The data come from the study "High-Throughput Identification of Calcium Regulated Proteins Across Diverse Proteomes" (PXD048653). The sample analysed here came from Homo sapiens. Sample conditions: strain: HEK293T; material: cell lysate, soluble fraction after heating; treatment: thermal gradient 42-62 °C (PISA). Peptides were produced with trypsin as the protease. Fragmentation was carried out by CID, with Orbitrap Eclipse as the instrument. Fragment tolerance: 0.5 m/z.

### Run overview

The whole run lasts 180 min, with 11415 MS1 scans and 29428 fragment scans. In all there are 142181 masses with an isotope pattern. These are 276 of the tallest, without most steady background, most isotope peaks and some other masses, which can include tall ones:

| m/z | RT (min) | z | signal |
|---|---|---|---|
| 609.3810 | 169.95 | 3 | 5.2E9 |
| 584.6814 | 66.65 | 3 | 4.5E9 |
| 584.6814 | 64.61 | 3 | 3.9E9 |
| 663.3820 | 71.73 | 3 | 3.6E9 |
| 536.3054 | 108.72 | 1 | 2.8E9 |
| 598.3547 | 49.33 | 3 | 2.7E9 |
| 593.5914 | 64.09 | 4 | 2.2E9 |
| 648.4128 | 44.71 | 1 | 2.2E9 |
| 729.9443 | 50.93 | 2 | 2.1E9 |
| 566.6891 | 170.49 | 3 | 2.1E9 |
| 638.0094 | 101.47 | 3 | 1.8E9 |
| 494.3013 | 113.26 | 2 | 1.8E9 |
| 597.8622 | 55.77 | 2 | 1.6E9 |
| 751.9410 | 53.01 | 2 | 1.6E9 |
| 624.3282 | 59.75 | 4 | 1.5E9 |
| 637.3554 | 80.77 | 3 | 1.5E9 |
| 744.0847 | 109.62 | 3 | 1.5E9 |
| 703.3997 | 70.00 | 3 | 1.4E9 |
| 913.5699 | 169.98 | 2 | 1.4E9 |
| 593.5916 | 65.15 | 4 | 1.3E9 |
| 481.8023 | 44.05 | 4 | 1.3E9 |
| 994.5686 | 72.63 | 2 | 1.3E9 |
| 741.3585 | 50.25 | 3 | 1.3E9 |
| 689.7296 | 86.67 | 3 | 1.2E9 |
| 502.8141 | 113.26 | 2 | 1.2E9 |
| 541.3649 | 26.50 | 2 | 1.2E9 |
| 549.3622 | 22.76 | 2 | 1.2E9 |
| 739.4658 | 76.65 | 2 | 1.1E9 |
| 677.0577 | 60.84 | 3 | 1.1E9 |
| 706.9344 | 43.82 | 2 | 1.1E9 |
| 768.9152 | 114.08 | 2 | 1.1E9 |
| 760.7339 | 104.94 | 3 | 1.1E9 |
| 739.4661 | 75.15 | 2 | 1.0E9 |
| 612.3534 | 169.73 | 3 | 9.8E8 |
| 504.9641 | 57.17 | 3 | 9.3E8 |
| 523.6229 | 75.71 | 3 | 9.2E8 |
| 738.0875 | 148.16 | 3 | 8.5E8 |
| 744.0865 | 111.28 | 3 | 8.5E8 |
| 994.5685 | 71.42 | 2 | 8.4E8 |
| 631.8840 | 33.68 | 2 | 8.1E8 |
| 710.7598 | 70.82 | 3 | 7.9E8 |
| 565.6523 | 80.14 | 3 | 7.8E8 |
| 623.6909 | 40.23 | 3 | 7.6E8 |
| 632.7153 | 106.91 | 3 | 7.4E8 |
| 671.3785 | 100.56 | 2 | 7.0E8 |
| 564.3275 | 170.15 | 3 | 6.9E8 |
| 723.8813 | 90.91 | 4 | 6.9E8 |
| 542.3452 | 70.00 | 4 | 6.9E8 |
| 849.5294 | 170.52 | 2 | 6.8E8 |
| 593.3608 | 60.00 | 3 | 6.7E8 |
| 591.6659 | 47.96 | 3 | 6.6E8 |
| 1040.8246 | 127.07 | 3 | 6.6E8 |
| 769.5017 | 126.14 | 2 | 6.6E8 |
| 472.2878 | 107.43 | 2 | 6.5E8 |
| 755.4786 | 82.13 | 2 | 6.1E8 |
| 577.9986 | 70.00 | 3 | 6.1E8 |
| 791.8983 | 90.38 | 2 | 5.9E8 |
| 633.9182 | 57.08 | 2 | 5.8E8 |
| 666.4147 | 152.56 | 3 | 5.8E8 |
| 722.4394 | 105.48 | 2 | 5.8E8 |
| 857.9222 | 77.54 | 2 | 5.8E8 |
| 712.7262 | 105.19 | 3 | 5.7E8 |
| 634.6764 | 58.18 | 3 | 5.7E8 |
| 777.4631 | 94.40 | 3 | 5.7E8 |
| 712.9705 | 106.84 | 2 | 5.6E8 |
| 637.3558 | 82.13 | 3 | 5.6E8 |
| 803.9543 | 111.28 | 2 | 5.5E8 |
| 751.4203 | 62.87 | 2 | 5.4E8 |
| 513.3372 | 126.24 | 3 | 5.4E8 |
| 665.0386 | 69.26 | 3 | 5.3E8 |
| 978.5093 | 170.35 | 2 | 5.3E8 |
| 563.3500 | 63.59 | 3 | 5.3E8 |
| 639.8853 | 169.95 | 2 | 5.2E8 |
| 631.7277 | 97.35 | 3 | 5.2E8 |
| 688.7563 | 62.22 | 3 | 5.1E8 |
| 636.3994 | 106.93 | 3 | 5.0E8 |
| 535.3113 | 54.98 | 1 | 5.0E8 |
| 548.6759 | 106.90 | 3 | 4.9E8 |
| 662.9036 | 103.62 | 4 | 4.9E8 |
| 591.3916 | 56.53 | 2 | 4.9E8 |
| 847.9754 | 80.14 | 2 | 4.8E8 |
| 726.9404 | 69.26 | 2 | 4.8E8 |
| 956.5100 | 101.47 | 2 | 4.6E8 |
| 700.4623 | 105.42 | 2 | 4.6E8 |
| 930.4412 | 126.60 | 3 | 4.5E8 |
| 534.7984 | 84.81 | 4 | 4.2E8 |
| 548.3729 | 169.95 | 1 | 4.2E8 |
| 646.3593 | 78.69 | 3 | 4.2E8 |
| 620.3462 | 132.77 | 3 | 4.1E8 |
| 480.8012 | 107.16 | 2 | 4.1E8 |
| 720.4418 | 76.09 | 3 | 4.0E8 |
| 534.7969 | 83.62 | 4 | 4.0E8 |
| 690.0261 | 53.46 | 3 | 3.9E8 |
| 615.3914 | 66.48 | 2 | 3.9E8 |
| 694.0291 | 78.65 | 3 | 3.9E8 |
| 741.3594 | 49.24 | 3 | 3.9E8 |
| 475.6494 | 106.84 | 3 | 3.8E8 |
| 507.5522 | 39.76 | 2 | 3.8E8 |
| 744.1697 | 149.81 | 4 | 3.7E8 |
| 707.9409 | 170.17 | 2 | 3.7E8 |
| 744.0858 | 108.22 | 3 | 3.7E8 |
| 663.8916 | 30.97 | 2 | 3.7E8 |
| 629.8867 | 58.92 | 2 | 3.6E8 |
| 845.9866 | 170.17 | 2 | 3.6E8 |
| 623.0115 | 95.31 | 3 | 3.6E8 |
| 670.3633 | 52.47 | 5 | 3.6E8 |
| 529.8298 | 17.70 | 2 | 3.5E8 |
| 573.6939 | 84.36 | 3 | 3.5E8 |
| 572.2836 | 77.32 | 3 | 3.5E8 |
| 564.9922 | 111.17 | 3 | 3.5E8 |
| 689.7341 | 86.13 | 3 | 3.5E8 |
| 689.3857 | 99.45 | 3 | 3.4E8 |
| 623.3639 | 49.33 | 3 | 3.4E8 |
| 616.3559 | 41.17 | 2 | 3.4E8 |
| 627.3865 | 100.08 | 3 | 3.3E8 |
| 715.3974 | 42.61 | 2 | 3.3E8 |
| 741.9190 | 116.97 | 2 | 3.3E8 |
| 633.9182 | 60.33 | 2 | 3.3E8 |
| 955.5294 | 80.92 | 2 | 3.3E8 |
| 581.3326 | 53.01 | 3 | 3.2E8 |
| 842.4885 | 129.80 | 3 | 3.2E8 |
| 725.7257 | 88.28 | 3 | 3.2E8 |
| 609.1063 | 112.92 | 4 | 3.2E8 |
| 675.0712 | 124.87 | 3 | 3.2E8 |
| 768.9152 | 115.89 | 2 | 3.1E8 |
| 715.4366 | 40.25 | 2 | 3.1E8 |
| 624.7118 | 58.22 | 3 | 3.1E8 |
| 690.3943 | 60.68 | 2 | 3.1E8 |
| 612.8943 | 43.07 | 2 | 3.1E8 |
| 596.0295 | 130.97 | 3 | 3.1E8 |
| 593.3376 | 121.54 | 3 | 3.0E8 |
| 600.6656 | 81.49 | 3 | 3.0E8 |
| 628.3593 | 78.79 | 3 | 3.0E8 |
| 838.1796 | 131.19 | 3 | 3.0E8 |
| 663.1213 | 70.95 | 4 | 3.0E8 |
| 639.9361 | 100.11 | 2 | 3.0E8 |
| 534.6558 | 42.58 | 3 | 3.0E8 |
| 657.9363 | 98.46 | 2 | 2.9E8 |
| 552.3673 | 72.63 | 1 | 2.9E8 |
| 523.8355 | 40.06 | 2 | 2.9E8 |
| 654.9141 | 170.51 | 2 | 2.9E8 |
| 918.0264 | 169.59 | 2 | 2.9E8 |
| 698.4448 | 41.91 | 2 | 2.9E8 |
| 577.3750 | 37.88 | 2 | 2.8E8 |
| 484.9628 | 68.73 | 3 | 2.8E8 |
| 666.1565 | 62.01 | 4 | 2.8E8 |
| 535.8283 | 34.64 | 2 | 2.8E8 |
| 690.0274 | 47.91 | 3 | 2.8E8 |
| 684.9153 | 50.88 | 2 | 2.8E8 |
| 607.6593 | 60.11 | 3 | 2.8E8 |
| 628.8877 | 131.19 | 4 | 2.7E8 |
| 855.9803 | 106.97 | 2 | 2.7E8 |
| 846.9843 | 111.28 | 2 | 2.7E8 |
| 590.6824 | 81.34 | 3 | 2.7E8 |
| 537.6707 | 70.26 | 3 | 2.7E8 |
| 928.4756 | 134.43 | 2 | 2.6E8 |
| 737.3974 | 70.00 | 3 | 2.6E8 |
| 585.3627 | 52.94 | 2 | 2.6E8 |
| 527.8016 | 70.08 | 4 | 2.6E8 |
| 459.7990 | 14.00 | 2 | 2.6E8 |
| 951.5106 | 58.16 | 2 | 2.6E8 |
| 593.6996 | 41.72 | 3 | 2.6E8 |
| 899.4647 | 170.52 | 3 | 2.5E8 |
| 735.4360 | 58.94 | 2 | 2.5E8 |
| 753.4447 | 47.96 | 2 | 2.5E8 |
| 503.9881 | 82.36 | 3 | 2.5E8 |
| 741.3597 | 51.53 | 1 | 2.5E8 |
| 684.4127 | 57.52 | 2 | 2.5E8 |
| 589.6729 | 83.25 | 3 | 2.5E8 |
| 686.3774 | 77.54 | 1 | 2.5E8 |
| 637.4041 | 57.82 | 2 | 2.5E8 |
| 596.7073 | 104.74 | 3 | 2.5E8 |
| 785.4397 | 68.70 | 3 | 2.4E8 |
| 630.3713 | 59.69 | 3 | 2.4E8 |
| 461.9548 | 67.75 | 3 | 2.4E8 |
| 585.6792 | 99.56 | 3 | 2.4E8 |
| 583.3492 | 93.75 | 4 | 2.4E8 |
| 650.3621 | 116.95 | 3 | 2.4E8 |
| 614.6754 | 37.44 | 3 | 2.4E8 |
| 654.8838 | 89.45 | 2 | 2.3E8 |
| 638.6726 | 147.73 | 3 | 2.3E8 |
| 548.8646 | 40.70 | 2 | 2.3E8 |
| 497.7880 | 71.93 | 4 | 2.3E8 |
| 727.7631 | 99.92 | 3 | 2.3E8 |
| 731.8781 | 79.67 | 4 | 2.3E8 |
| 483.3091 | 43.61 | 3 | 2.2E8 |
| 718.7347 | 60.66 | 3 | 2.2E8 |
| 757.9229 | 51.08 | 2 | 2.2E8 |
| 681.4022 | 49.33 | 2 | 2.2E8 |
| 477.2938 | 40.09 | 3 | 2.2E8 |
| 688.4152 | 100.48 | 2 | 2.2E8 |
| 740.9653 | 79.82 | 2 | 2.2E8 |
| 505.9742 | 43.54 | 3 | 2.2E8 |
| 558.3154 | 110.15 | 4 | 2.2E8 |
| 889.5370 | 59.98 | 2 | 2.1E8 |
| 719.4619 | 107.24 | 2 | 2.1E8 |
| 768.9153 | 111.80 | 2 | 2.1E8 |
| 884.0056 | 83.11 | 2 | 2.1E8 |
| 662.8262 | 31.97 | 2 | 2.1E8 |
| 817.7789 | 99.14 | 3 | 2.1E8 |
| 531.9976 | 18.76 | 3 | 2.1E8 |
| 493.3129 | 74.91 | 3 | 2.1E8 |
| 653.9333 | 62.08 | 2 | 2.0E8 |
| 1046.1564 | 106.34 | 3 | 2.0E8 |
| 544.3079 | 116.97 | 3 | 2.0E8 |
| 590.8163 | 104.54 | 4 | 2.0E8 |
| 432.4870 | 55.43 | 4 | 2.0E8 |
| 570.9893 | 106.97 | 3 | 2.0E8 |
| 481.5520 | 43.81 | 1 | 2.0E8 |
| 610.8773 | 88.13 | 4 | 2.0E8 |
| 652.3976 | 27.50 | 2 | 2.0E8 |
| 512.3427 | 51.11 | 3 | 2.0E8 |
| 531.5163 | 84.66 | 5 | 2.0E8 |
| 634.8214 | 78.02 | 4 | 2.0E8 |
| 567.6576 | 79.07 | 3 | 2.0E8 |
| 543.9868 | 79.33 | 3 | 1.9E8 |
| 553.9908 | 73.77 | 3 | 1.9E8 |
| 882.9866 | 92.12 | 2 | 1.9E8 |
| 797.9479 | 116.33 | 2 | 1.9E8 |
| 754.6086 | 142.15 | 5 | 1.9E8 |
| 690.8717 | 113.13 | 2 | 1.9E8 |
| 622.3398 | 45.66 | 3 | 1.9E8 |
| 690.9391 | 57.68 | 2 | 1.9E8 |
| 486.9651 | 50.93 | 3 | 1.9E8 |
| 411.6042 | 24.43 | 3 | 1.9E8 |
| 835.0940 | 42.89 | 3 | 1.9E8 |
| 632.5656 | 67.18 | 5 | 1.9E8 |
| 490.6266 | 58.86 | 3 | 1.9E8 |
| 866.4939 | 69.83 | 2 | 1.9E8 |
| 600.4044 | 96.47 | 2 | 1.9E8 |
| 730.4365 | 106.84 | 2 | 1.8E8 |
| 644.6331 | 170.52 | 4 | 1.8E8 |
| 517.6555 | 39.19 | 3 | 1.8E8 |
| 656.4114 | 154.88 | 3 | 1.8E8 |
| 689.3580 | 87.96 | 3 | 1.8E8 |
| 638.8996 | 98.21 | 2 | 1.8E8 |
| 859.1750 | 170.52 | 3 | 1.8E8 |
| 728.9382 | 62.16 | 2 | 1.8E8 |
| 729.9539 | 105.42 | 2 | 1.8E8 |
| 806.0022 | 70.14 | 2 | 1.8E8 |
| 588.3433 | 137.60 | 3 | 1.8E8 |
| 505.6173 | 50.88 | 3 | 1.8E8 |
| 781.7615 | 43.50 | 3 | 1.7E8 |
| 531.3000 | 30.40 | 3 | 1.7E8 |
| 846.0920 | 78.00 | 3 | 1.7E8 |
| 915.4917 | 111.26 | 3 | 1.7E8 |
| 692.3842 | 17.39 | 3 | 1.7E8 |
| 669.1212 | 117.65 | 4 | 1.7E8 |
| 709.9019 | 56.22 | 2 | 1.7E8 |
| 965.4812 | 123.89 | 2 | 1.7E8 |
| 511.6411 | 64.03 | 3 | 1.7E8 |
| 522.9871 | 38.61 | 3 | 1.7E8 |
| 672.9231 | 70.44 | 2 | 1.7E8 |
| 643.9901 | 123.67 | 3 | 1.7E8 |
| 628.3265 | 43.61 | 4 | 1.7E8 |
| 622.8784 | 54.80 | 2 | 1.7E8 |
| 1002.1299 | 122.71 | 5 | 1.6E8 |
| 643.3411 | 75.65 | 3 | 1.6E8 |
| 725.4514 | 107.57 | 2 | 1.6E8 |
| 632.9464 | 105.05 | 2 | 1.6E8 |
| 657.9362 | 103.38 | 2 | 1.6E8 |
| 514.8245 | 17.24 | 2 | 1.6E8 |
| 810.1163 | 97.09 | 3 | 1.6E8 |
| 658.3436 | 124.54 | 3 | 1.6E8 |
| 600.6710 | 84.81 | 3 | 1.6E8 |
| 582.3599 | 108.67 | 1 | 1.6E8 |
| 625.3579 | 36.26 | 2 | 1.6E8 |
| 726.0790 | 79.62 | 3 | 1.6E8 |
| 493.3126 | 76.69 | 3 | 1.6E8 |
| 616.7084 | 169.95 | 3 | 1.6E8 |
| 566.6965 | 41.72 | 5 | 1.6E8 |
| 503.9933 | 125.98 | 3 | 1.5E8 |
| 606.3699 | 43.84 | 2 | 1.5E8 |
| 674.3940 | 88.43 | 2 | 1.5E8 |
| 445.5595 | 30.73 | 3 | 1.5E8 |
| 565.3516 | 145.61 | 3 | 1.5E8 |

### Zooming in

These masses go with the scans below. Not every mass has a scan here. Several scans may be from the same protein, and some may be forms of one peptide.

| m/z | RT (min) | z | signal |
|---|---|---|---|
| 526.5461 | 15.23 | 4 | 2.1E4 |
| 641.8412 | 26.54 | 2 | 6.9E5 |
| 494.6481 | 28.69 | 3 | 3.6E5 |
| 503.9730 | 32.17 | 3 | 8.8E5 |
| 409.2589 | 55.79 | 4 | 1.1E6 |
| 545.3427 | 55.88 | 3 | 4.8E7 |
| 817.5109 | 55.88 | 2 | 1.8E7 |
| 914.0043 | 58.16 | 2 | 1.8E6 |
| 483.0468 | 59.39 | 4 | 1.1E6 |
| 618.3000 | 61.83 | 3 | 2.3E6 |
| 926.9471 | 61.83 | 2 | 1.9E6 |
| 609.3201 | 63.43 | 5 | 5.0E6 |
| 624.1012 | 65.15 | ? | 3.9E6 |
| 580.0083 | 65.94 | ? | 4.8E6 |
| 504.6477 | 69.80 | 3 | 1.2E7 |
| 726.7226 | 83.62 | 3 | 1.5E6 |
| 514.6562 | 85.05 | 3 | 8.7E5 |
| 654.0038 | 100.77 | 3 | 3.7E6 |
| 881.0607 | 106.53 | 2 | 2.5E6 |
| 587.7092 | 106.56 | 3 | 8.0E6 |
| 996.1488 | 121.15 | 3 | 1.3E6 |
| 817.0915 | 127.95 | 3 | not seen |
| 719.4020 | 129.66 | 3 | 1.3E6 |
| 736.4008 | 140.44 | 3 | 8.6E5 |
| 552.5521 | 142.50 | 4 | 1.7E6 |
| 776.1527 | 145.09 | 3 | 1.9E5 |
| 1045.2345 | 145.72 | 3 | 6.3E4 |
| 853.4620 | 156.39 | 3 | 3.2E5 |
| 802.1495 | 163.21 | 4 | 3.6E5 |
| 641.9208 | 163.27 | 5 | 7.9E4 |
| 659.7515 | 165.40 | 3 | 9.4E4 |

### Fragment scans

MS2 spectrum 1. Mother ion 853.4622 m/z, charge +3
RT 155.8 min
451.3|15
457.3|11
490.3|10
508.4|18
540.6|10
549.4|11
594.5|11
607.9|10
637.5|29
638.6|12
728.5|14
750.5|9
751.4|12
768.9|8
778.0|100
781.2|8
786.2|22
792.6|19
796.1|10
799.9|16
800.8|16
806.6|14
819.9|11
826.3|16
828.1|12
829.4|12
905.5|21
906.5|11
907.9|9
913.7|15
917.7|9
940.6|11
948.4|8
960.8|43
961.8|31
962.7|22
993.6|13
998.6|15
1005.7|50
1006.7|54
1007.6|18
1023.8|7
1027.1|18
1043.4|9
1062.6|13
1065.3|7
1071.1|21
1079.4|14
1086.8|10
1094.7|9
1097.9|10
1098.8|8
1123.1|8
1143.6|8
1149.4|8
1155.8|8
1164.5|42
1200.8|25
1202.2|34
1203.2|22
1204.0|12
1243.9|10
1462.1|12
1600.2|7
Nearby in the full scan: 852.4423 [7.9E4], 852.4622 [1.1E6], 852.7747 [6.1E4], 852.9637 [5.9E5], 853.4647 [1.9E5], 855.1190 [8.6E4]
Proposed sequence: (tmtpro)-DGWENVPPFDHPLIWK(tmtpro) - high
From: Serine dehydratase-like (SDSL, Q96GA7)
Peak annotations: y2 (637.5), y2 isotope (638.6), y3 (750.5), b4 (792.6), b11 2+ (799.9), y5 (960.8), b6 (1005.7), y6 (1097.9), y6 isotope (1098.8)

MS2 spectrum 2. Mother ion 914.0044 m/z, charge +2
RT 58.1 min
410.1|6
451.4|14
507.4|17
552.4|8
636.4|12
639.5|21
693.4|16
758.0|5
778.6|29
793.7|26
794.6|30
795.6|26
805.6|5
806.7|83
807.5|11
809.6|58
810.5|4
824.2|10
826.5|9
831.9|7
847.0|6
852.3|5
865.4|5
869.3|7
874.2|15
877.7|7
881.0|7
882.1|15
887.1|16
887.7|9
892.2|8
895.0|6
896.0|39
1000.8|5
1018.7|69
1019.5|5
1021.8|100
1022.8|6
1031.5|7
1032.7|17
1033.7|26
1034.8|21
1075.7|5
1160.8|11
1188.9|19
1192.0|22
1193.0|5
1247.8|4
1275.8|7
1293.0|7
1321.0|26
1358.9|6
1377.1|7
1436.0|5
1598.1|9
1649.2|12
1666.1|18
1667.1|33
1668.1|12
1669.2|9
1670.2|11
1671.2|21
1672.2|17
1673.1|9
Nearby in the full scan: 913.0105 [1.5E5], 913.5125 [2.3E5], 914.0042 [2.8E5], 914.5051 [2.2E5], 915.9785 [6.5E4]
Proposed sequence: (tmtpro)-SDEGLPDGLSTK(tmtpro) - very high
From: RING finger protein 214 (RNF214, Q8ND24)
Peak annotations: y1 (451.4), b2 (507.4), y2 (552.4), b3 (636.4), y3 (639.5), b4 (693.4), a5 (778.6), b5 (806.7), b5 isotope (807.5), y5 (809.6), y5 isotope (810.5), b7-H2O (1000.8), b7 (1018.7), y7 (1021.8), y7 isotope (1022.8), b8 (1075.7), a9 (1160.8), b9 (1188.9), y9 (1192.0), y9 isotope (1193.0), a10 (1247.8), b10 (1275.8), y10 (1321.0), b11-H2O (1358.9), b11 (1377.1), y11 (1436.0)

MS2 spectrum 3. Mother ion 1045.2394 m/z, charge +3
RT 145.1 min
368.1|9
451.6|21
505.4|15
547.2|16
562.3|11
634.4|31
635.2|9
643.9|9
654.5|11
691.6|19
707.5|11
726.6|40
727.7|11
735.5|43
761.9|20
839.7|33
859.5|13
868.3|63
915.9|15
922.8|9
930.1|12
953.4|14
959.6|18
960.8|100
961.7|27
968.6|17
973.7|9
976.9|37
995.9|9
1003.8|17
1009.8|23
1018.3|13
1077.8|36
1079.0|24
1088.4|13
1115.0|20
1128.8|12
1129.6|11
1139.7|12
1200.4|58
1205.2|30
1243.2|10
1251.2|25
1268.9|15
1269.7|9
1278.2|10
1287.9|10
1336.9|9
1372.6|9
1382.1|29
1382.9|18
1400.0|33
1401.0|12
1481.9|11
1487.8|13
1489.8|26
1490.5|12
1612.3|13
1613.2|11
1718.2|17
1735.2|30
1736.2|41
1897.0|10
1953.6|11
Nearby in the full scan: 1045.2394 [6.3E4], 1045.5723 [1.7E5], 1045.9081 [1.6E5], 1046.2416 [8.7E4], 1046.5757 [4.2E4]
Proposed sequence: (tmtpro)-SLETPQPAASLPDNTMVTHLFQK(tmtpro) - high
From: Serine/threonine-protein phosphatase 6 regulatory subunit 2 (PPP6R2, O75170)
Peak annotations: y1 (451.6), b2 (505.4), b3 (634.4), b3 isotope (635.2), b11-H2O 2+ (691.6), a4 (707.5), y3 (726.6), y3 isotope (727.7), b4 (735.5), y4 (839.7), y12 2+ (868.3), y13-H2O 2+ (915.9), b6 (960.8), b6 isotope (961.7), y5 (976.9), y15 2+ (1003.8), y6 (1077.8), y6 isotope (1079.0), b8 (1128.8), b8 isotope (1129.6), y19 2+ (1200.4), b10-H2O (1268.9), b21 2+ (1278.2), b11 (1400.0), b11 isotope (1401.0), y12 (1735.2), y12 isotope (1736.2)

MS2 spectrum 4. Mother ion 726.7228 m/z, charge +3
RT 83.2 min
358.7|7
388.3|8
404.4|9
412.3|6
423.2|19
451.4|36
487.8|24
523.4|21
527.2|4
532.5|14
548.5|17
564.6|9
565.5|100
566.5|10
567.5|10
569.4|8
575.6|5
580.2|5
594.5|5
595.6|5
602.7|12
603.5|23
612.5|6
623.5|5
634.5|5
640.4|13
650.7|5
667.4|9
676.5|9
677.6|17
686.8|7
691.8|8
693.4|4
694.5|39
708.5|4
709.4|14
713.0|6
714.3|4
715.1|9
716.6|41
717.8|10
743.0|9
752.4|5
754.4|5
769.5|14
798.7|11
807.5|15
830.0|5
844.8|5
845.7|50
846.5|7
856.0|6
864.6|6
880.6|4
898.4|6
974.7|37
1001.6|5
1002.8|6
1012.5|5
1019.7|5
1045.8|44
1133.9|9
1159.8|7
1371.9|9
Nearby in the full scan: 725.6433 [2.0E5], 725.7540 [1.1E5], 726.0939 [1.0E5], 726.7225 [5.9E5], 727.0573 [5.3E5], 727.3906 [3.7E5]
Proposed sequence: (tmtpro)-VQALEEANN(-nh3)DLENK(tmtpro) - moderate
From: Keratin, type I cytoskeletal 9 (KRT9, P35527) (or a close relative), a common contaminant, if the peptide is right
Peak annotations: b1 (404.4), y1 (451.4), b7 2+ (523.4), b2 (532.5), y2-NH3 (548.5), y2 (565.5), y2 isotope (566.5), a3 (575.6), b3 (603.5), y9 2+ (667.4), y3-H2O (676.5), y3-NH3 or b10-H2O 2+ (677.6), b10 2+ (686.8), y3 (694.5), b4 (716.6), b4 isotope (717.8), b11 2+ (743.0), b12-H2O 2+ (798.7), y4 or b12 2+ (807.5), b5 (845.7), b5 isotope (846.5), b13 2+ (864.6), b6 (974.7), y6-H2O (1001.6), y6 (1019.7), b7 (1045.8), y7 (1133.9), b8 (1159.8), b10 (1371.9)

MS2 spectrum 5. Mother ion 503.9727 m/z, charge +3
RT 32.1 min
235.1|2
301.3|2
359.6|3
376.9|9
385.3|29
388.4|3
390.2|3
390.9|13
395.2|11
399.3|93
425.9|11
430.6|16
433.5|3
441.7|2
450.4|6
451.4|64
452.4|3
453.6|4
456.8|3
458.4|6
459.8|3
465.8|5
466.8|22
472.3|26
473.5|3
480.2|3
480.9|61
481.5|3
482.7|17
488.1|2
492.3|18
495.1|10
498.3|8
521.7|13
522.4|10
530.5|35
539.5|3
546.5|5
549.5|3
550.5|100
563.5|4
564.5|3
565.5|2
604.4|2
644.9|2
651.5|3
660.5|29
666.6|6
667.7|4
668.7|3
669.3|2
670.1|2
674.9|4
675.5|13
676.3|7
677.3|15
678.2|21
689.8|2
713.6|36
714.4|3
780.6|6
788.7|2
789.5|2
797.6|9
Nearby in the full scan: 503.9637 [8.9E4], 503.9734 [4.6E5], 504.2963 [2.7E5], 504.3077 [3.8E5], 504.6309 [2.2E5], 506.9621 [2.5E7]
Proposed sequence: (tmtpro)-QLNHYVK(tmtpro) - very high
From: E3 SUMO-protein ligase NSE2 (NSMCE2, Q96MF7)
Peak annotations: b4 2+ (399.3), y4 2+ (425.9), y1 (451.4), y1 isotope (452.4), b5 2+ (480.9), y5 2+ (482.7), precursor-H2O 3+ (498.3), b6 2+ (530.5), y6 2+ (539.5), b2 (546.5), y2 (550.5), b3 (660.5), y3 (713.6), y3 isotope (714.4), b4 (797.6)

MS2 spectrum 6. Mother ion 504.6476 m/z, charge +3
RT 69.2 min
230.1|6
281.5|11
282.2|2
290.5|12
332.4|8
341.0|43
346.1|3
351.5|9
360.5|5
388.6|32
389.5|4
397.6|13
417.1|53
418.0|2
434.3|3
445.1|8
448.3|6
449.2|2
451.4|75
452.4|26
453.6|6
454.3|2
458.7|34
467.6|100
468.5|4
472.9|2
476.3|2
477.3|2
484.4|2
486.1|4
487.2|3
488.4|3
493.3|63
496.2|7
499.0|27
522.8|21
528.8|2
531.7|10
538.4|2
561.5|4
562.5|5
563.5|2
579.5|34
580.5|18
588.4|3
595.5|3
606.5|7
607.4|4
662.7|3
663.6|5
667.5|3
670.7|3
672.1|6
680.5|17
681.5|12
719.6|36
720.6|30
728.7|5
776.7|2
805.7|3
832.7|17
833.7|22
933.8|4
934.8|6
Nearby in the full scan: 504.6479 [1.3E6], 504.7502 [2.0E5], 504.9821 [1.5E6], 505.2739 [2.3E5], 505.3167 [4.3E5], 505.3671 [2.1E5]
Proposed sequence: (tmtpro)-DVSLLTQK(tmtpro) - moderate
From: Carboxymethylenebutenolidase homolog (CMBL, Q96DG6), if the peptide is right
Peak annotations: y2 2+ (290.5), y3 2+ (341.0), b4-H2O 2+ (351.5), b4 2+ (360.5), y4 2+ (397.6), b5 2+ (417.1), y1-NH3 (434.3), y5-H2O 2+ (445.1), y1 (451.4), y1 isotope (452.4), b6 2+ (467.6), precursor-H2O 3+ (499.0), b7 2+ (531.7), y2-NH3 (562.5), y2 (579.5), b3-H2O (588.4), b3 (606.5), y3 (680.5), b4 (719.6), b5 (832.7)

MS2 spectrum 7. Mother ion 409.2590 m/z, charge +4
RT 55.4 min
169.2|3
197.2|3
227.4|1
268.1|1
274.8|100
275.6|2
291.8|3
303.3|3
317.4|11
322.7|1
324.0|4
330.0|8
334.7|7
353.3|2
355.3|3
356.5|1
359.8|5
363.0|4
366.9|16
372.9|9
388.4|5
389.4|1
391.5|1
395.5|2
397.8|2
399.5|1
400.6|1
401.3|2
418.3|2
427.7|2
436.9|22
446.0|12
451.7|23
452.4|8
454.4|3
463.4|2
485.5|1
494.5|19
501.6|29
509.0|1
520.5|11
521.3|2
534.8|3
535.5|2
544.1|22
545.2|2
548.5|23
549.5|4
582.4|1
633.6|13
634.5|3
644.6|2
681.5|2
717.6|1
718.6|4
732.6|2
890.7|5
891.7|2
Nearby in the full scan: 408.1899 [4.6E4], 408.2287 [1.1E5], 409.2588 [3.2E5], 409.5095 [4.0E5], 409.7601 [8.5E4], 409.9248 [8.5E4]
Proposed sequence: (tmtpro)-GTGIVSAPVPK(tmtpro) - very high
From: Small ribosomal subunit protein uS5 (RPS2, P15880)
Peak annotations: y2 2+ (274.8), b4 2+ (317.4), b5 2+ (366.9), y4 2+ (372.9), b7-H2O 2+ (436.9), b7 2+ (446.0), b8 2+ (494.5), y7 2+ (501.6), b3 (520.5), b3 isotope (521.3), b9 2+ (544.1), y2 (548.5), y2 isotope (549.5), b4 (633.6), b4 isotope (634.5), b5 (732.6), b7 (890.7), b7 isotope (891.7)

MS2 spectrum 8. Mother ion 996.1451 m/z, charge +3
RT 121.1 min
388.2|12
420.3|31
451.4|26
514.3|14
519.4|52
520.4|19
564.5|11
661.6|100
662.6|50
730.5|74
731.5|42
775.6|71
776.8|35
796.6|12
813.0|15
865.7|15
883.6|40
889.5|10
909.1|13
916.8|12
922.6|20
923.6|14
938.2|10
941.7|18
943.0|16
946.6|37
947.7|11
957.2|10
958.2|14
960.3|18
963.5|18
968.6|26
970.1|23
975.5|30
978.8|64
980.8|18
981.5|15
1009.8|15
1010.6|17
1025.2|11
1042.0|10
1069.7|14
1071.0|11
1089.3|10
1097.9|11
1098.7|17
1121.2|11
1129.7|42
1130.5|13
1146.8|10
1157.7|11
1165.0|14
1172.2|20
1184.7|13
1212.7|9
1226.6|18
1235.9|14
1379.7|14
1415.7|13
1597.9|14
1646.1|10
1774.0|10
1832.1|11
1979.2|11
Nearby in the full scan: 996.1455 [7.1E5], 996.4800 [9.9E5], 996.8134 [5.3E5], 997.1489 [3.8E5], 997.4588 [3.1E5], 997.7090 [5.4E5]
Proposed sequence: (tmtpro)-DVPNPNQDDDDDEGFSFNPLK(tmtpro) - very high
From: Nuclear cap-binding protein subunit 1 (NCBP1, Q09161)
Peak annotations: b1 (420.3), y1 (451.4), b2 (519.4), b2 isotope (520.4), y2 (564.5), y3 (661.6), y3 isotope (662.6), b4 (730.5), b4 isotope (731.5), y4 (775.6), y4 isotope (776.8), y5 (922.6), y6 (1009.8), b7 (1069.7), b8 (1184.7), b13 (1774.0)

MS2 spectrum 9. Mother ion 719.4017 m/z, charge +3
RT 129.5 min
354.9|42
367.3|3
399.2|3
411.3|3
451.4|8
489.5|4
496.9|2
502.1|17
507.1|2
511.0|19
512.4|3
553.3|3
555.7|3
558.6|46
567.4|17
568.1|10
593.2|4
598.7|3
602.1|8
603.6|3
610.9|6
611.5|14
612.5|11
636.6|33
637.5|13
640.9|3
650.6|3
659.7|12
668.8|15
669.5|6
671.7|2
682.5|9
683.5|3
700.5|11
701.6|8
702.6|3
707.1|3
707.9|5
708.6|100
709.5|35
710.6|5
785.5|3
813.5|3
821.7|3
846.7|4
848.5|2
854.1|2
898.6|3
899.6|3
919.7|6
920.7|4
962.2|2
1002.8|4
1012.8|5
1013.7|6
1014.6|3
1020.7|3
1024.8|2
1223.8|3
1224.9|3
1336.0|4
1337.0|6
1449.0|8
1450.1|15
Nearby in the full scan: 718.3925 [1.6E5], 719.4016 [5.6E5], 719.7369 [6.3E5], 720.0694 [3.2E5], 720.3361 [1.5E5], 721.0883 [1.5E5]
Proposed sequence: (tmtpro)-LAFPGETLSDIPC(cam)K(tmtpro) - very high
From: Chromatin assembly factor 1 subunit A (CHAF1A, Q13111)
Peak annotations: y3 2+ (354.9), y1 (451.4), b2 (489.5), b7-H2O 2+ (502.1), b7 2+ (511.0), y6 2+ (512.4), b8-H2O 2+ (558.6), b8 2+ (567.4), b9-H2O 2+ (602.1), y2 (611.5), b3 (636.6), b3 isotope (637.5), b10-H2O 2+ (659.7), b10 2+ (668.8), y3 (708.6), y3 isotope (709.5), y4 (821.7), b6 (919.7), b6 isotope (920.7), b7 (1020.7), b11 (1449.0)

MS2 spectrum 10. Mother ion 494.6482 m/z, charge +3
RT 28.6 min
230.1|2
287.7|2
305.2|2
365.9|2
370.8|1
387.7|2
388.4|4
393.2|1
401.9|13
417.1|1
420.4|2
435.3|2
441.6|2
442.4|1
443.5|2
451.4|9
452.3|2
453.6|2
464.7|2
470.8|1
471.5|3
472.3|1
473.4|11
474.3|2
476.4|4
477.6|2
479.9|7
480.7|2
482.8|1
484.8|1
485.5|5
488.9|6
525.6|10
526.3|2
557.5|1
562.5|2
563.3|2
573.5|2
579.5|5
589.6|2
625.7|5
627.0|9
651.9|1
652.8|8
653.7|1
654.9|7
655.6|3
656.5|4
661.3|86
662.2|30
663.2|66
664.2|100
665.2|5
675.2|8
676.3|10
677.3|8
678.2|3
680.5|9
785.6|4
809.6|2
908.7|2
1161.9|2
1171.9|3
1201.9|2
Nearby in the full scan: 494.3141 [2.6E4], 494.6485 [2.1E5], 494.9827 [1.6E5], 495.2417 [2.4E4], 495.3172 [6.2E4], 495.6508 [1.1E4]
Proposed sequence: (tmtpro)-LRVETQK(tmtpro) - very high
From: Formin-binding protein 1 (FNBP1, Q96RU3)
Peak annotations: b4 2+ (401.9), b5-H2O 2+ (443.5), y1 (451.4), precursor-H2O 3+ (488.9), y2 (579.5), b3-NH3 (656.5), y3 (680.5), b4-NH3 (785.6), y4 (809.6), y5 (908.7)

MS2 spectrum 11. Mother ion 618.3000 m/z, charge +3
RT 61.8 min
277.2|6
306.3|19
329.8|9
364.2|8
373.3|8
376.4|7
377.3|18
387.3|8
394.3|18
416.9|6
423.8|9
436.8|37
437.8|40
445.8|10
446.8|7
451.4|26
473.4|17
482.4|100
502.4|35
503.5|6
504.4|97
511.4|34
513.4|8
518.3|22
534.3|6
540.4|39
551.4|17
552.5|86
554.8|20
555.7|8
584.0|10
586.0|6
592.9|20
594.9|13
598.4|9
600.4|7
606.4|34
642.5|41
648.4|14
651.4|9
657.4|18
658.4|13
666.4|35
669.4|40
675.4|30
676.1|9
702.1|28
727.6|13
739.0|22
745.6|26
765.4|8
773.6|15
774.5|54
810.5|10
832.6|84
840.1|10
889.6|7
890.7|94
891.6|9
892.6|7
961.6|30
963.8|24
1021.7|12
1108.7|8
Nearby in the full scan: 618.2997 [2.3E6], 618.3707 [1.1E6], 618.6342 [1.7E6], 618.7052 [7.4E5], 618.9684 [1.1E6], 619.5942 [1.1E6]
Proposed sequence: (tmtpro)-AQPGSFEYEYAMR - very high
From: Non-POU domain-containing octamer-binding protein (NONO, Q15233)
Peak annotations: y2 (306.3), b1 (376.4), y3 (377.3), y6 2+ (416.9), b6-H2O 2+ (437.8), b7-H2O 2+ (502.4), b2 (504.4), b7 2+ (511.4), y4 (540.4), y8 2+ (554.8), b8-H2O 2+ (584.0), b8 2+ (592.9), y9 2+ (598.4), b9-H2O 2+ (648.4), y5-H2O (651.4), b9 2+ (657.4), y5 (669.4), y11 2+ (675.4), b5-H2O (727.6), b10 2+ (739.0), b5 (745.6), b11 2+ (774.5), y6 (832.6), b12 2+ (840.1), b6 (892.6), y7 (961.6), b7 (1021.7), y8 (1108.7)

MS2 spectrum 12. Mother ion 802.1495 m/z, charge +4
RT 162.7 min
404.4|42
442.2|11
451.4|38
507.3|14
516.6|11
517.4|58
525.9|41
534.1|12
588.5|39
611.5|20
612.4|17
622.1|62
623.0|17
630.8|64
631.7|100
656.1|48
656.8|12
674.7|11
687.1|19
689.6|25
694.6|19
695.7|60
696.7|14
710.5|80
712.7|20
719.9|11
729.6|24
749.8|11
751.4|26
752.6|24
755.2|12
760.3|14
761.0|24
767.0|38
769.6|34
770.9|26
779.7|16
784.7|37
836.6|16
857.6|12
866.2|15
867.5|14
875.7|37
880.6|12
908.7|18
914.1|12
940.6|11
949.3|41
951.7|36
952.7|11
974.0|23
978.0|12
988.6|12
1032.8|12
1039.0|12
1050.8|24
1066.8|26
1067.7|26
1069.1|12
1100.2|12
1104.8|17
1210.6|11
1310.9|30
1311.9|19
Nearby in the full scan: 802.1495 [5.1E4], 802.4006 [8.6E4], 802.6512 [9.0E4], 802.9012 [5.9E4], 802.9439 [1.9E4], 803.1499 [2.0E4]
Proposed sequence: (tmtpro)-VLATDFDDEFDDEEPLPAIGTC(cam)K(tmtpro) - very high
From: Formin-binding protein 1 (FNBP1, Q96RU3)
Peak annotations: b1 (404.4), y1 (451.4), b2 (517.4), y7 2+ (525.9), b3 (588.5), y2 (611.5), b9 2+ (656.1), b4 (689.6), y10 2+ (695.7), y11 2+ (760.3), y4 (769.6), b6 (951.7), b6 isotope (952.7), y7-H2O (1032.8), y7 (1050.8), b7 (1066.8), b9 (1310.9), b9 isotope (1311.9)

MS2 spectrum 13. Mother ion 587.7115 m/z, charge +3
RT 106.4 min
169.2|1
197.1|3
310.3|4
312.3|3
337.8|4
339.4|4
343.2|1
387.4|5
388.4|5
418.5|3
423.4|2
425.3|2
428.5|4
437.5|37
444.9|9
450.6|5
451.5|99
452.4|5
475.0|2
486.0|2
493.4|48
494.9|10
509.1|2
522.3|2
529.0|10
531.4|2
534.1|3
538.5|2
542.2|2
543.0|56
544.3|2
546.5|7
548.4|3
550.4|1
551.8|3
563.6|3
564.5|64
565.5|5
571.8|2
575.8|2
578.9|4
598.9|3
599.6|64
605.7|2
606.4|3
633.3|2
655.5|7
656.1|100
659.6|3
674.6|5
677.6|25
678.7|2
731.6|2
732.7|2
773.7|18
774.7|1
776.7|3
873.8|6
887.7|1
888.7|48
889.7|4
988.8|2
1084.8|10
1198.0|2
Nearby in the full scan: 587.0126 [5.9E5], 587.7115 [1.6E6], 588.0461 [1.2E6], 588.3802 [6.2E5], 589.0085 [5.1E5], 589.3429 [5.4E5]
Proposed sequence: (tmtpro)-LQQVDPVLLK(tmtpro) - very high
From: Ankyrin repeat domain-containing protein 17 (ANKRD17, O75179)
Peak annotations: y3 2+ (339.4), b1 (418.5), y5 2+ (437.5), b5 2+ (444.9), y1 (451.5), y1 isotope (452.4), b6 2+ (493.4), y6 2+ (494.9), b7-H2O 2+ (534.1), b7 2+ (543.0), b2 (546.5), y2 (564.5), y2 isotope (565.5), b8 2+ (599.6), b9 2+ (656.1), y3-H2O (659.6), b3 (674.6), y3 (677.6), y3 isotope (678.7), b4 (773.7), b4 isotope (774.7), y4 (776.7), y5 (873.8), b5 (888.7), b5 isotope (889.7), y6 (988.8), b7 (1084.8)

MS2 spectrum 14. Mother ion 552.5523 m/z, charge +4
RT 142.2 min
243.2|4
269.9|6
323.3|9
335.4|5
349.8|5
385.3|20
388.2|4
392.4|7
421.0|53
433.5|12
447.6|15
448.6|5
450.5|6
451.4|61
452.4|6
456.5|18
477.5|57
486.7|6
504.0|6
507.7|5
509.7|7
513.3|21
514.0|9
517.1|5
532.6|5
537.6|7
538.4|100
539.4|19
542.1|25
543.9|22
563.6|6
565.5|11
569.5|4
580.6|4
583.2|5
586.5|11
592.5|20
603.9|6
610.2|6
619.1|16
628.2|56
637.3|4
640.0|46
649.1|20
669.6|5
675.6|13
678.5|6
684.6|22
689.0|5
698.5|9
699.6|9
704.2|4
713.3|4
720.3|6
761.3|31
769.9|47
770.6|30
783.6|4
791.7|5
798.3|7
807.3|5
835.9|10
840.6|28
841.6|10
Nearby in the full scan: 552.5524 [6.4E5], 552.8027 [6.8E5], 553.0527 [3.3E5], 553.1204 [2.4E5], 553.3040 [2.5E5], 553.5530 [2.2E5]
Proposed sequence: (tmtpro)-TYEAALETIQNMSK(tmtpro) - very high
From: 26S proteasome non-ATPase regulatory subunit 11 (PSMD11, O00231)
Peak annotations: b5 2+ (421.0), y1 (451.4), y1 isotope (452.4), y5 2+ (456.5), b6 2+ (477.5), y2 (538.4), y2 isotope (539.4), b7 2+ (542.1), y7 2+ (563.6), b2 (569.5), b8 2+ (592.5), y8-H2O 2+ (619.1), y8 2+ (628.2), b9-H2O 2+ (640.0), b9 2+ (649.1), y3 (669.6), y9-H2O 2+ (675.6), y9 2+ (684.6), b3 (698.5), b11-H2O 2+ (761.3), b11 2+ (769.9), y4 (783.6), b12 2+ (835.9), b5 (840.6), b5 isotope (841.6)

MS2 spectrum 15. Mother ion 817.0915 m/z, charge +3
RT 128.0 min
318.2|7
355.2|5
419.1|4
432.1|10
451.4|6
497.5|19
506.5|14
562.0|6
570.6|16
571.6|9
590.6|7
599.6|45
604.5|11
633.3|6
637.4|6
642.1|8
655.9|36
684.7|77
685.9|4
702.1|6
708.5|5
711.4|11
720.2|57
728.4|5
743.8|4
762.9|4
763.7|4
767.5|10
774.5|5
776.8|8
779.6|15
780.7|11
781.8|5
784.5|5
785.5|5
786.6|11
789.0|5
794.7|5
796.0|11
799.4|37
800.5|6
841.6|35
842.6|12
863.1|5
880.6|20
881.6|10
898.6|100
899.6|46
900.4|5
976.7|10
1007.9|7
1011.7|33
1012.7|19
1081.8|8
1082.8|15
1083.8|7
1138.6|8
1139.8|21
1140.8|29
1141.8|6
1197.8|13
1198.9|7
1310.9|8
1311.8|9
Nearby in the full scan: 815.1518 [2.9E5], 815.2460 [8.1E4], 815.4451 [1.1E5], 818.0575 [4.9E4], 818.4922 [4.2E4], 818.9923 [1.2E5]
Proposed sequence: (tmtpro)-FGQAATMEGIGAIGGT(-h2o)PPAFNR - high
From: Non-POU domain-containing octamer-binding protein (NONO, Q15233)
Peak annotations: y10 2+ or b7 2+ (506.5), y12 2+ (570.6), b9 2+ (599.6), y5 (604.5), b3 (637.4), b11 2+ (684.7), b4 (708.5), y15 2+ or b12 2+ (720.2), y7-NH3 or b13-H2O 2+ (767.5), b13 2+ or y16-H2O 2+ (776.8), b5 (779.6), y7 (784.5), y16 2+ (785.5), y8 (841.6), y8 isotope (842.6), b6 (880.6), y9 (898.6), y9 isotope (899.6), b19 2+ (1007.9), y10 or b7 (1011.7), y11 (1082.8), y11 isotope (1083.8), y12 (1139.8), b8 (1140.8), b8 isotope (1141.8), b9 (1197.8), b9 isotope (1198.9), b10 (1310.9)

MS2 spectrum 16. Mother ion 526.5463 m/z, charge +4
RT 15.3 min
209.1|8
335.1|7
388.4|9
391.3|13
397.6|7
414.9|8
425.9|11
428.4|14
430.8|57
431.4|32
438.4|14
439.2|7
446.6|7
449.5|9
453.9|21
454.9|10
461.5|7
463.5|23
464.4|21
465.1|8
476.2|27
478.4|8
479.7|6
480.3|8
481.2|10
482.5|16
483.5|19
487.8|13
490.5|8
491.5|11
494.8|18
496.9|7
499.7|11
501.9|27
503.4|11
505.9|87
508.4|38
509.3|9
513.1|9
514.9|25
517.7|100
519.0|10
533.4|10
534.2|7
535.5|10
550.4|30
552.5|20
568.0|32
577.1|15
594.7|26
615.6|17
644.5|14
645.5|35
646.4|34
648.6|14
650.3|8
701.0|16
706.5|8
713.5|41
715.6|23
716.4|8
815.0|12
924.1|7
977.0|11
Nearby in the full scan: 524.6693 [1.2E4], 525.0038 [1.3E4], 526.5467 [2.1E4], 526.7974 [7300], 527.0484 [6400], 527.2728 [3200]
Proposed sequence: unidentified

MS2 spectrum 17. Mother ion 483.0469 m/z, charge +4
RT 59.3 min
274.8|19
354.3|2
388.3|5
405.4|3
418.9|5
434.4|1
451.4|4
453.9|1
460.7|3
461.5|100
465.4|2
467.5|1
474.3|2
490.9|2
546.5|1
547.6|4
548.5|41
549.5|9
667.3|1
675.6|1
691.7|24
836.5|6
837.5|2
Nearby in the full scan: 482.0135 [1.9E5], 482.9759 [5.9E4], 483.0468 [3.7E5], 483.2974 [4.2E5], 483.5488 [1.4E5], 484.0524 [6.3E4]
Proposed sequence: (tmtpro)-ELC(cam)ELK(tmtpro)PK(tmtpro) - very high
From: Cysteine and histidine-rich domain-containing protein 1 (CHORDC1, Q9UHD1)
Peak annotations: y2 2+ (274.8), b4 2+ (418.9), y1 (451.4), y2 (548.5), y2 isotope (549.5), b6 2+ (691.7), b4 (836.5), b4 isotope (837.5)

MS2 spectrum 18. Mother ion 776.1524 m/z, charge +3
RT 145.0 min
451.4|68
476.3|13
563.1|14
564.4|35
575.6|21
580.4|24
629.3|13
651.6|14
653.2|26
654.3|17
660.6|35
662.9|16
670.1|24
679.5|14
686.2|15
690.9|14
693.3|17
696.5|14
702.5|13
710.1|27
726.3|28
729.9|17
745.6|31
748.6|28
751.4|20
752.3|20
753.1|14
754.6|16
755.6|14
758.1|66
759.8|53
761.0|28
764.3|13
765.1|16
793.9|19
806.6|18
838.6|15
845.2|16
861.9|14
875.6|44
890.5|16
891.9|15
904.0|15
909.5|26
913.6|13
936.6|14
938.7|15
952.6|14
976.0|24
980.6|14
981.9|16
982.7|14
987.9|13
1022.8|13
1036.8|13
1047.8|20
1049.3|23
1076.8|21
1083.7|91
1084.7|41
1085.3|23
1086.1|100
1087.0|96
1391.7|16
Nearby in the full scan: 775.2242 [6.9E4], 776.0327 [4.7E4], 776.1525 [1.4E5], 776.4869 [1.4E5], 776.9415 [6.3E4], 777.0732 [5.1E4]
Proposed sequence: (tmtpro)-ELLVLK(tmtpro)LEEAEK(tmtpro) - very high
From: RING finger protein 214 (RNF214, Q8ND24)
Peak annotations: y1 (451.4), y2 (580.4), y3 (651.6), b6 2+ (653.2), b3 (660.6), b9 2+ (838.6), y10 2+ (890.5), y5 (909.5), y6 (1022.8)

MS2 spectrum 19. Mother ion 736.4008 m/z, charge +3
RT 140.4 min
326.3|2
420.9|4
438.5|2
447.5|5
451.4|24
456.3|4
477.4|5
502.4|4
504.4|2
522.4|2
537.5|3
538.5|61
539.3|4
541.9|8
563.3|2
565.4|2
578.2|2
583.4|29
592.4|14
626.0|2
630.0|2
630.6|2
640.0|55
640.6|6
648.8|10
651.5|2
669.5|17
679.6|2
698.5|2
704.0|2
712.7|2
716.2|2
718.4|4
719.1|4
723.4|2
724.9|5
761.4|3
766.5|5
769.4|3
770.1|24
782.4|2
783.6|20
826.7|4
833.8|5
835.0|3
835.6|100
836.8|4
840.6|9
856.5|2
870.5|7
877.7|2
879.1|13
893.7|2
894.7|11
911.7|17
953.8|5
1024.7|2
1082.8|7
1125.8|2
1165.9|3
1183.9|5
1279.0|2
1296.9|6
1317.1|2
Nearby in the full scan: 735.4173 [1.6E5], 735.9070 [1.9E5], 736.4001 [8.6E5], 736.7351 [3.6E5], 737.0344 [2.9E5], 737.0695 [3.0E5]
The same neutral mass as scan 14, in a different charge state, but 2 min earlier. Shared peaks include scan 14's b8 2+, b9 2+, b11 2+, b12 2+, y1, y2, y3 and y4.
Proposed sequence: (tmtpro)-TYEAALETIQNMSK(tmtpro) - very high
From: 26S proteasome non-ATPase regulatory subunit 11 (PSMD11, O00231)
Peak annotations: y1 (451.4), y2 (538.5), y2 isotope (539.3), b7 2+ (541.9), b8-H2O 2+ (583.4), b8 2+ (592.4), b9-H2O 2+ (640.0), b9 2+ (648.8), y3 (669.5), b3 (698.5), b10-H2O 2+ (704.0), b4 (769.4), b11 2+ (770.1), y4 (783.6), b12-H2O 2+ (826.7), b12 2+ (835.6), b5 (840.6), b13 2+ (879.1), y5-NH3 (894.7), y5 (911.7), b6 (953.8), y6 (1024.7), b7 (1082.8), y7 (1125.8), b8 (1183.9), b9 (1296.9)

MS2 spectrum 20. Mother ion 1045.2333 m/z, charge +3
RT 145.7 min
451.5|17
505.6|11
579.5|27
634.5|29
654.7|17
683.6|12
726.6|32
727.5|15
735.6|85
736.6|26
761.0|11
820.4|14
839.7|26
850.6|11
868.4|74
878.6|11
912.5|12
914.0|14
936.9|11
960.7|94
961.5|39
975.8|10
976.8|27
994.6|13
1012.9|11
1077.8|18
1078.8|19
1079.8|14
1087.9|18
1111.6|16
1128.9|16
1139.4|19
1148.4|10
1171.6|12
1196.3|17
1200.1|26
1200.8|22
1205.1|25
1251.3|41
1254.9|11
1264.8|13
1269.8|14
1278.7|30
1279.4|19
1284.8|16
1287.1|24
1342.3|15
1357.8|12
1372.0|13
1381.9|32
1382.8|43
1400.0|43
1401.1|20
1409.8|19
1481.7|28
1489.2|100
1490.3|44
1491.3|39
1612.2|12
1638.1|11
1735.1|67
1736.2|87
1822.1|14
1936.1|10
The same precursor as scan 3. Shared peaks include scan 3's y1, y3, y4, y5, y6, y12, y12 2+ and y19 2+.
Proposed sequence: (tmtpro)-SLETPQPAASLPDNTMVTHLFQK(tmtpro) - very high
From: Serine/threonine-protein phosphatase 6 regulatory subunit 2 (PPP6R2, O75170)
Peak annotations: y1 (451.5), b2 (505.6), y2 (579.5), b3 (634.5), y8 2+ (654.7), y3 (726.6), y3 isotope (727.5), b4 (735.6), b4 isotope (736.6), y4 (839.7), y12 2+ (868.4), b6 (960.7), y5 (976.8), y6 (1077.8), y17-H2O 2+ (1078.8), y17 2+ (1087.9), b8 (1128.9), b19-H2O 2+ (1139.4), b19 2+ (1148.4), y19 2+ (1200.1), b21 2+ (1278.7), b22 2+ (1342.3), y22 2+ (1372.0), b11-H2O (1381.9), b11 (1400.0), b11 isotope (1401.1), y11 (1638.1), y12 (1735.1), y12 isotope (1736.2)

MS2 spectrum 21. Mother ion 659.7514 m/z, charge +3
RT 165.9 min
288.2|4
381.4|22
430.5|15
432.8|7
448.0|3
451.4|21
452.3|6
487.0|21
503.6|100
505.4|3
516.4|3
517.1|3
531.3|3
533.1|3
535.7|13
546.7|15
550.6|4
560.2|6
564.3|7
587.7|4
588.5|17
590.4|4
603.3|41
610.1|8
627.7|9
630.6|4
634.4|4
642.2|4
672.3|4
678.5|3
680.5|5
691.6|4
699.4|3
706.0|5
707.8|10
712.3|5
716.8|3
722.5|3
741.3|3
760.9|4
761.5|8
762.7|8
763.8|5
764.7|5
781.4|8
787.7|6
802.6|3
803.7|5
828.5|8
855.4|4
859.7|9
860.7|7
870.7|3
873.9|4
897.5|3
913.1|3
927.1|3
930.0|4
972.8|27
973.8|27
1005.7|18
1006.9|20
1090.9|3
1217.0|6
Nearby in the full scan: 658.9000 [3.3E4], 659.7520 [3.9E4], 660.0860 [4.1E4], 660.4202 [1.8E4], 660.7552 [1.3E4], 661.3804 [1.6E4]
Proposed sequence: (tmtpro)-AVITIGIPFPNVK(tmtpro) - very high
From: Fanconi anemia group J protein (BRIP1, Q9BX63)
Peak annotations: y4 2+ (381.4), b6 2+ (430.5), y1 (451.4), y1 isotope (452.3), b7 2+ (487.0), y6 2+ (503.6), b8 2+ (535.7), b3 (588.5), y4 (761.5), b5 (802.6), b6 (859.7), b7 (972.8), y6 (1005.7), b9 (1217.0)

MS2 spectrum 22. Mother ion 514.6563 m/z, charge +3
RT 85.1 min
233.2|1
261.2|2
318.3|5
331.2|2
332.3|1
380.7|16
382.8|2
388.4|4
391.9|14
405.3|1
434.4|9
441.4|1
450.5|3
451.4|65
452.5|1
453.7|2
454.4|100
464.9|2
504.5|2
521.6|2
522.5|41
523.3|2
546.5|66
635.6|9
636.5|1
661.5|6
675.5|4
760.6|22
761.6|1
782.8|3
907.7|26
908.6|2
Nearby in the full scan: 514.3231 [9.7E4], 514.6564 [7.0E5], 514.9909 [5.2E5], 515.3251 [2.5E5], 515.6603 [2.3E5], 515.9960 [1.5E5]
Proposed sequence: (tmtpro)-QEVVFLAK(tmtpro) - very high
From: Tax1-binding protein 1 (TAX1BP1, Q86VP1)
Peak annotations: y3 2+ (318.3), b4 2+ (380.7), y4 2+ (391.9), y1-NH3 (434.4), y1 (451.4), y1 isotope (452.5), b5 2+ (454.4), y2 (522.5), y2 isotope (523.3), b7 2+ (546.5), y3 (635.6), y3 isotope (636.5), b3 (661.5), b4 (760.6), b4 isotope (761.6), y4 (782.8), b5 (907.7), b5 isotope (908.6)

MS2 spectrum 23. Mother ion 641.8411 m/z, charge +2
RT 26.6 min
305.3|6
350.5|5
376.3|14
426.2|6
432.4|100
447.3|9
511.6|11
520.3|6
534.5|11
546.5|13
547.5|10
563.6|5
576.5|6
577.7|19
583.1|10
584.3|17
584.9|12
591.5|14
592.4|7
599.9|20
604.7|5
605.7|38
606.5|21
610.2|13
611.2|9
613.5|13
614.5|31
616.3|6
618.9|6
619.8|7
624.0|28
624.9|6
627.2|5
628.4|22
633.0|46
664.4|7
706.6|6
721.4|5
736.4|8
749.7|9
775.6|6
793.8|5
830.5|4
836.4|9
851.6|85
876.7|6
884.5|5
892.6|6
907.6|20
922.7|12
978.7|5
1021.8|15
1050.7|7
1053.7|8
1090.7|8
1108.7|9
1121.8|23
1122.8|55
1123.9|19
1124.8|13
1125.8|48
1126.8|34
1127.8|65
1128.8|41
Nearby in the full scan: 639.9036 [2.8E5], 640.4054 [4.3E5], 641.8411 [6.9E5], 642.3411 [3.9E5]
Proposed sequence: (tmtpro)-AASAMDAVSR - very high
From: Serine/threonine-protein phosphatase 6 regulatory subunit 2 (PPP6R2, O75170)
Peak annotations: b1 (376.3), y4 (432.4), b2 (447.3), b3 (534.5), b4 (605.7), precursor-H2O 2+ (633.0), b5 (736.4), y8 (836.4), b6 (851.6), y9 (907.6), b7 (922.7), b8 (1021.8), b9-H2O (1090.7), b9 (1108.7)

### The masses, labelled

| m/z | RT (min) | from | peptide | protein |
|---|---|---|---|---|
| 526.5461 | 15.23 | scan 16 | unlabelled | - |
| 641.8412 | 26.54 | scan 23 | (tmtpro)-AASAMDAVSR | PPP6R2 |
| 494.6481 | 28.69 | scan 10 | (tmtpro)-LRVETQK(tmtpro) | FNBP1 |
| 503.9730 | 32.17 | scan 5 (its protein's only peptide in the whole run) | (tmtpro)-QLNHYVK(tmtpro) | NSMCE2 (rests on one peptide) |
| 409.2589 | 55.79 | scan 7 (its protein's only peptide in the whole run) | (tmtpro)-GTGIVSAPVPK(tmtpro) | RPS2 (rests on one peptide) |
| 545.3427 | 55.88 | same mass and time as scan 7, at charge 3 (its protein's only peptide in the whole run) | (tmtpro)-GTGIVSAPVPK(tmtpro) | RPS2 (rests on one peptide) |
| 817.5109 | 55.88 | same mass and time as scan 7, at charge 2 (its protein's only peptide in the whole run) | (tmtpro)-GTGIVSAPVPK(tmtpro) | RPS2 (rests on one peptide) |
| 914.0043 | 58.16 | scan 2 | (tmtpro)-SDEGLPDGLSTK(tmtpro) | RNF214 |
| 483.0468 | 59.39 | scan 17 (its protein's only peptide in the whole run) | (tmtpro)-ELC(cam)ELK(tmtpro)PK(tmtpro) | CHORDC1 (rests on one peptide) |
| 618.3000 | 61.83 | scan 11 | (tmtpro)-AQPGSFEYEYAMR | NONO |
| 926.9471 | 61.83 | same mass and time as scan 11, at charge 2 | (tmtpro)-AQPGSFEYEYAMR | NONO |
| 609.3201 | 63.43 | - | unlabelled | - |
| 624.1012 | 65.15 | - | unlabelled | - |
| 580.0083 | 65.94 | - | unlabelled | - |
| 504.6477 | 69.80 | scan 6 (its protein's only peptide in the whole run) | (tmtpro)-DVSLLTQK(tmtpro) (uncertain) | CMBL, if the peptide is right (rests on one peptide) |
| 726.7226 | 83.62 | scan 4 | (tmtpro)-VQALEEANN(-nh3)DLENK(tmtpro) (uncertain) | KRT9 (or a close relative), a contaminant, if the peptide is right |
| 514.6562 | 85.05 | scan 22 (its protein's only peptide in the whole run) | (tmtpro)-QEVVFLAK(tmtpro) | TAX1BP1 (rests on one peptide) |
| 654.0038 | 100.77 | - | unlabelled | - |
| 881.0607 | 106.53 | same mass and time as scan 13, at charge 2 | (tmtpro)-LQQVDPVLLK(tmtpro) | ANKRD17 |
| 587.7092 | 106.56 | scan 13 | (tmtpro)-LQQVDPVLLK(tmtpro) | ANKRD17 |
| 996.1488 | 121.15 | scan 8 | (tmtpro)-DVPNPNQDDDDDEGFSFNPLK(tmtpro) | NCBP1 |
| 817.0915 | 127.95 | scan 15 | (tmtpro)-FGQAATMEGIGAIGGT(-h2o)PPAFNR | NONO |
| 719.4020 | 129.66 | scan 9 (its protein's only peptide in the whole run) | (tmtpro)-LAFPGETLSDIPC(cam)K(tmtpro) | CHAF1A (rests on one peptide) |
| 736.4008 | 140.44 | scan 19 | (tmtpro)-TYEAALETIQNMSK(tmtpro) | PSMD11 |
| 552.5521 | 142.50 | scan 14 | (tmtpro)-TYEAALETIQNMSK(tmtpro) | PSMD11 |
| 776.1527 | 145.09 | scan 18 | (tmtpro)-ELLVLK(tmtpro)LEEAEK(tmtpro) | RNF214 |
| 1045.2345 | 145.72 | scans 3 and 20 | (tmtpro)-SLETPQPAASLPDNTMVTHLFQK(tmtpro) | PPP6R2 |
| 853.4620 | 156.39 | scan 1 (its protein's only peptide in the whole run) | (tmtpro)-DGWENVPPFDHPLIWK(tmtpro) | SDSL (rests on one peptide) |
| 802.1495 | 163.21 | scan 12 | (tmtpro)-VLATDFDDEFDDEEPLPAIGTC(cam)K(tmtpro) | FNBP1 |
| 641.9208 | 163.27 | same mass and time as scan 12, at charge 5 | (tmtpro)-VLATDFDDEFDDEEPLPAIGTC(cam)K(tmtpro) | FNBP1 |
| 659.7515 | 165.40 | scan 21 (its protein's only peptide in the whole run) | (tmtpro)-AVITIGIPFPNVK(tmtpro) | BRIP1 (rests on one peptide) |

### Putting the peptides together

- Scans 2 and 18: 2 peptides of RING finger protein 214 (RNF214, Q8ND24). These scans cover residues 27-38 and 361-372 of its 703 residues.
- Scans 3, 20 and 23: 2 peptides of Serine/threonine-protein phosphatase 6 regulatory subunit 2 (PPP6R2, O75170). These scans cover residues 427-449 and 837-846 of its 966 residues.
- Scans 10 and 12: 2 peptides of Formin-binding protein 1 (FNBP1, Q96RU3). These scans cover residues 468-474 and 534-556 of its 617 residues.
- Scans 11 and 15: 2 peptides of Non-POU domain-containing octamer-binding protein (NONO, Q15233). These scans cover residues 258-270 and 435-456 of its 471 residues.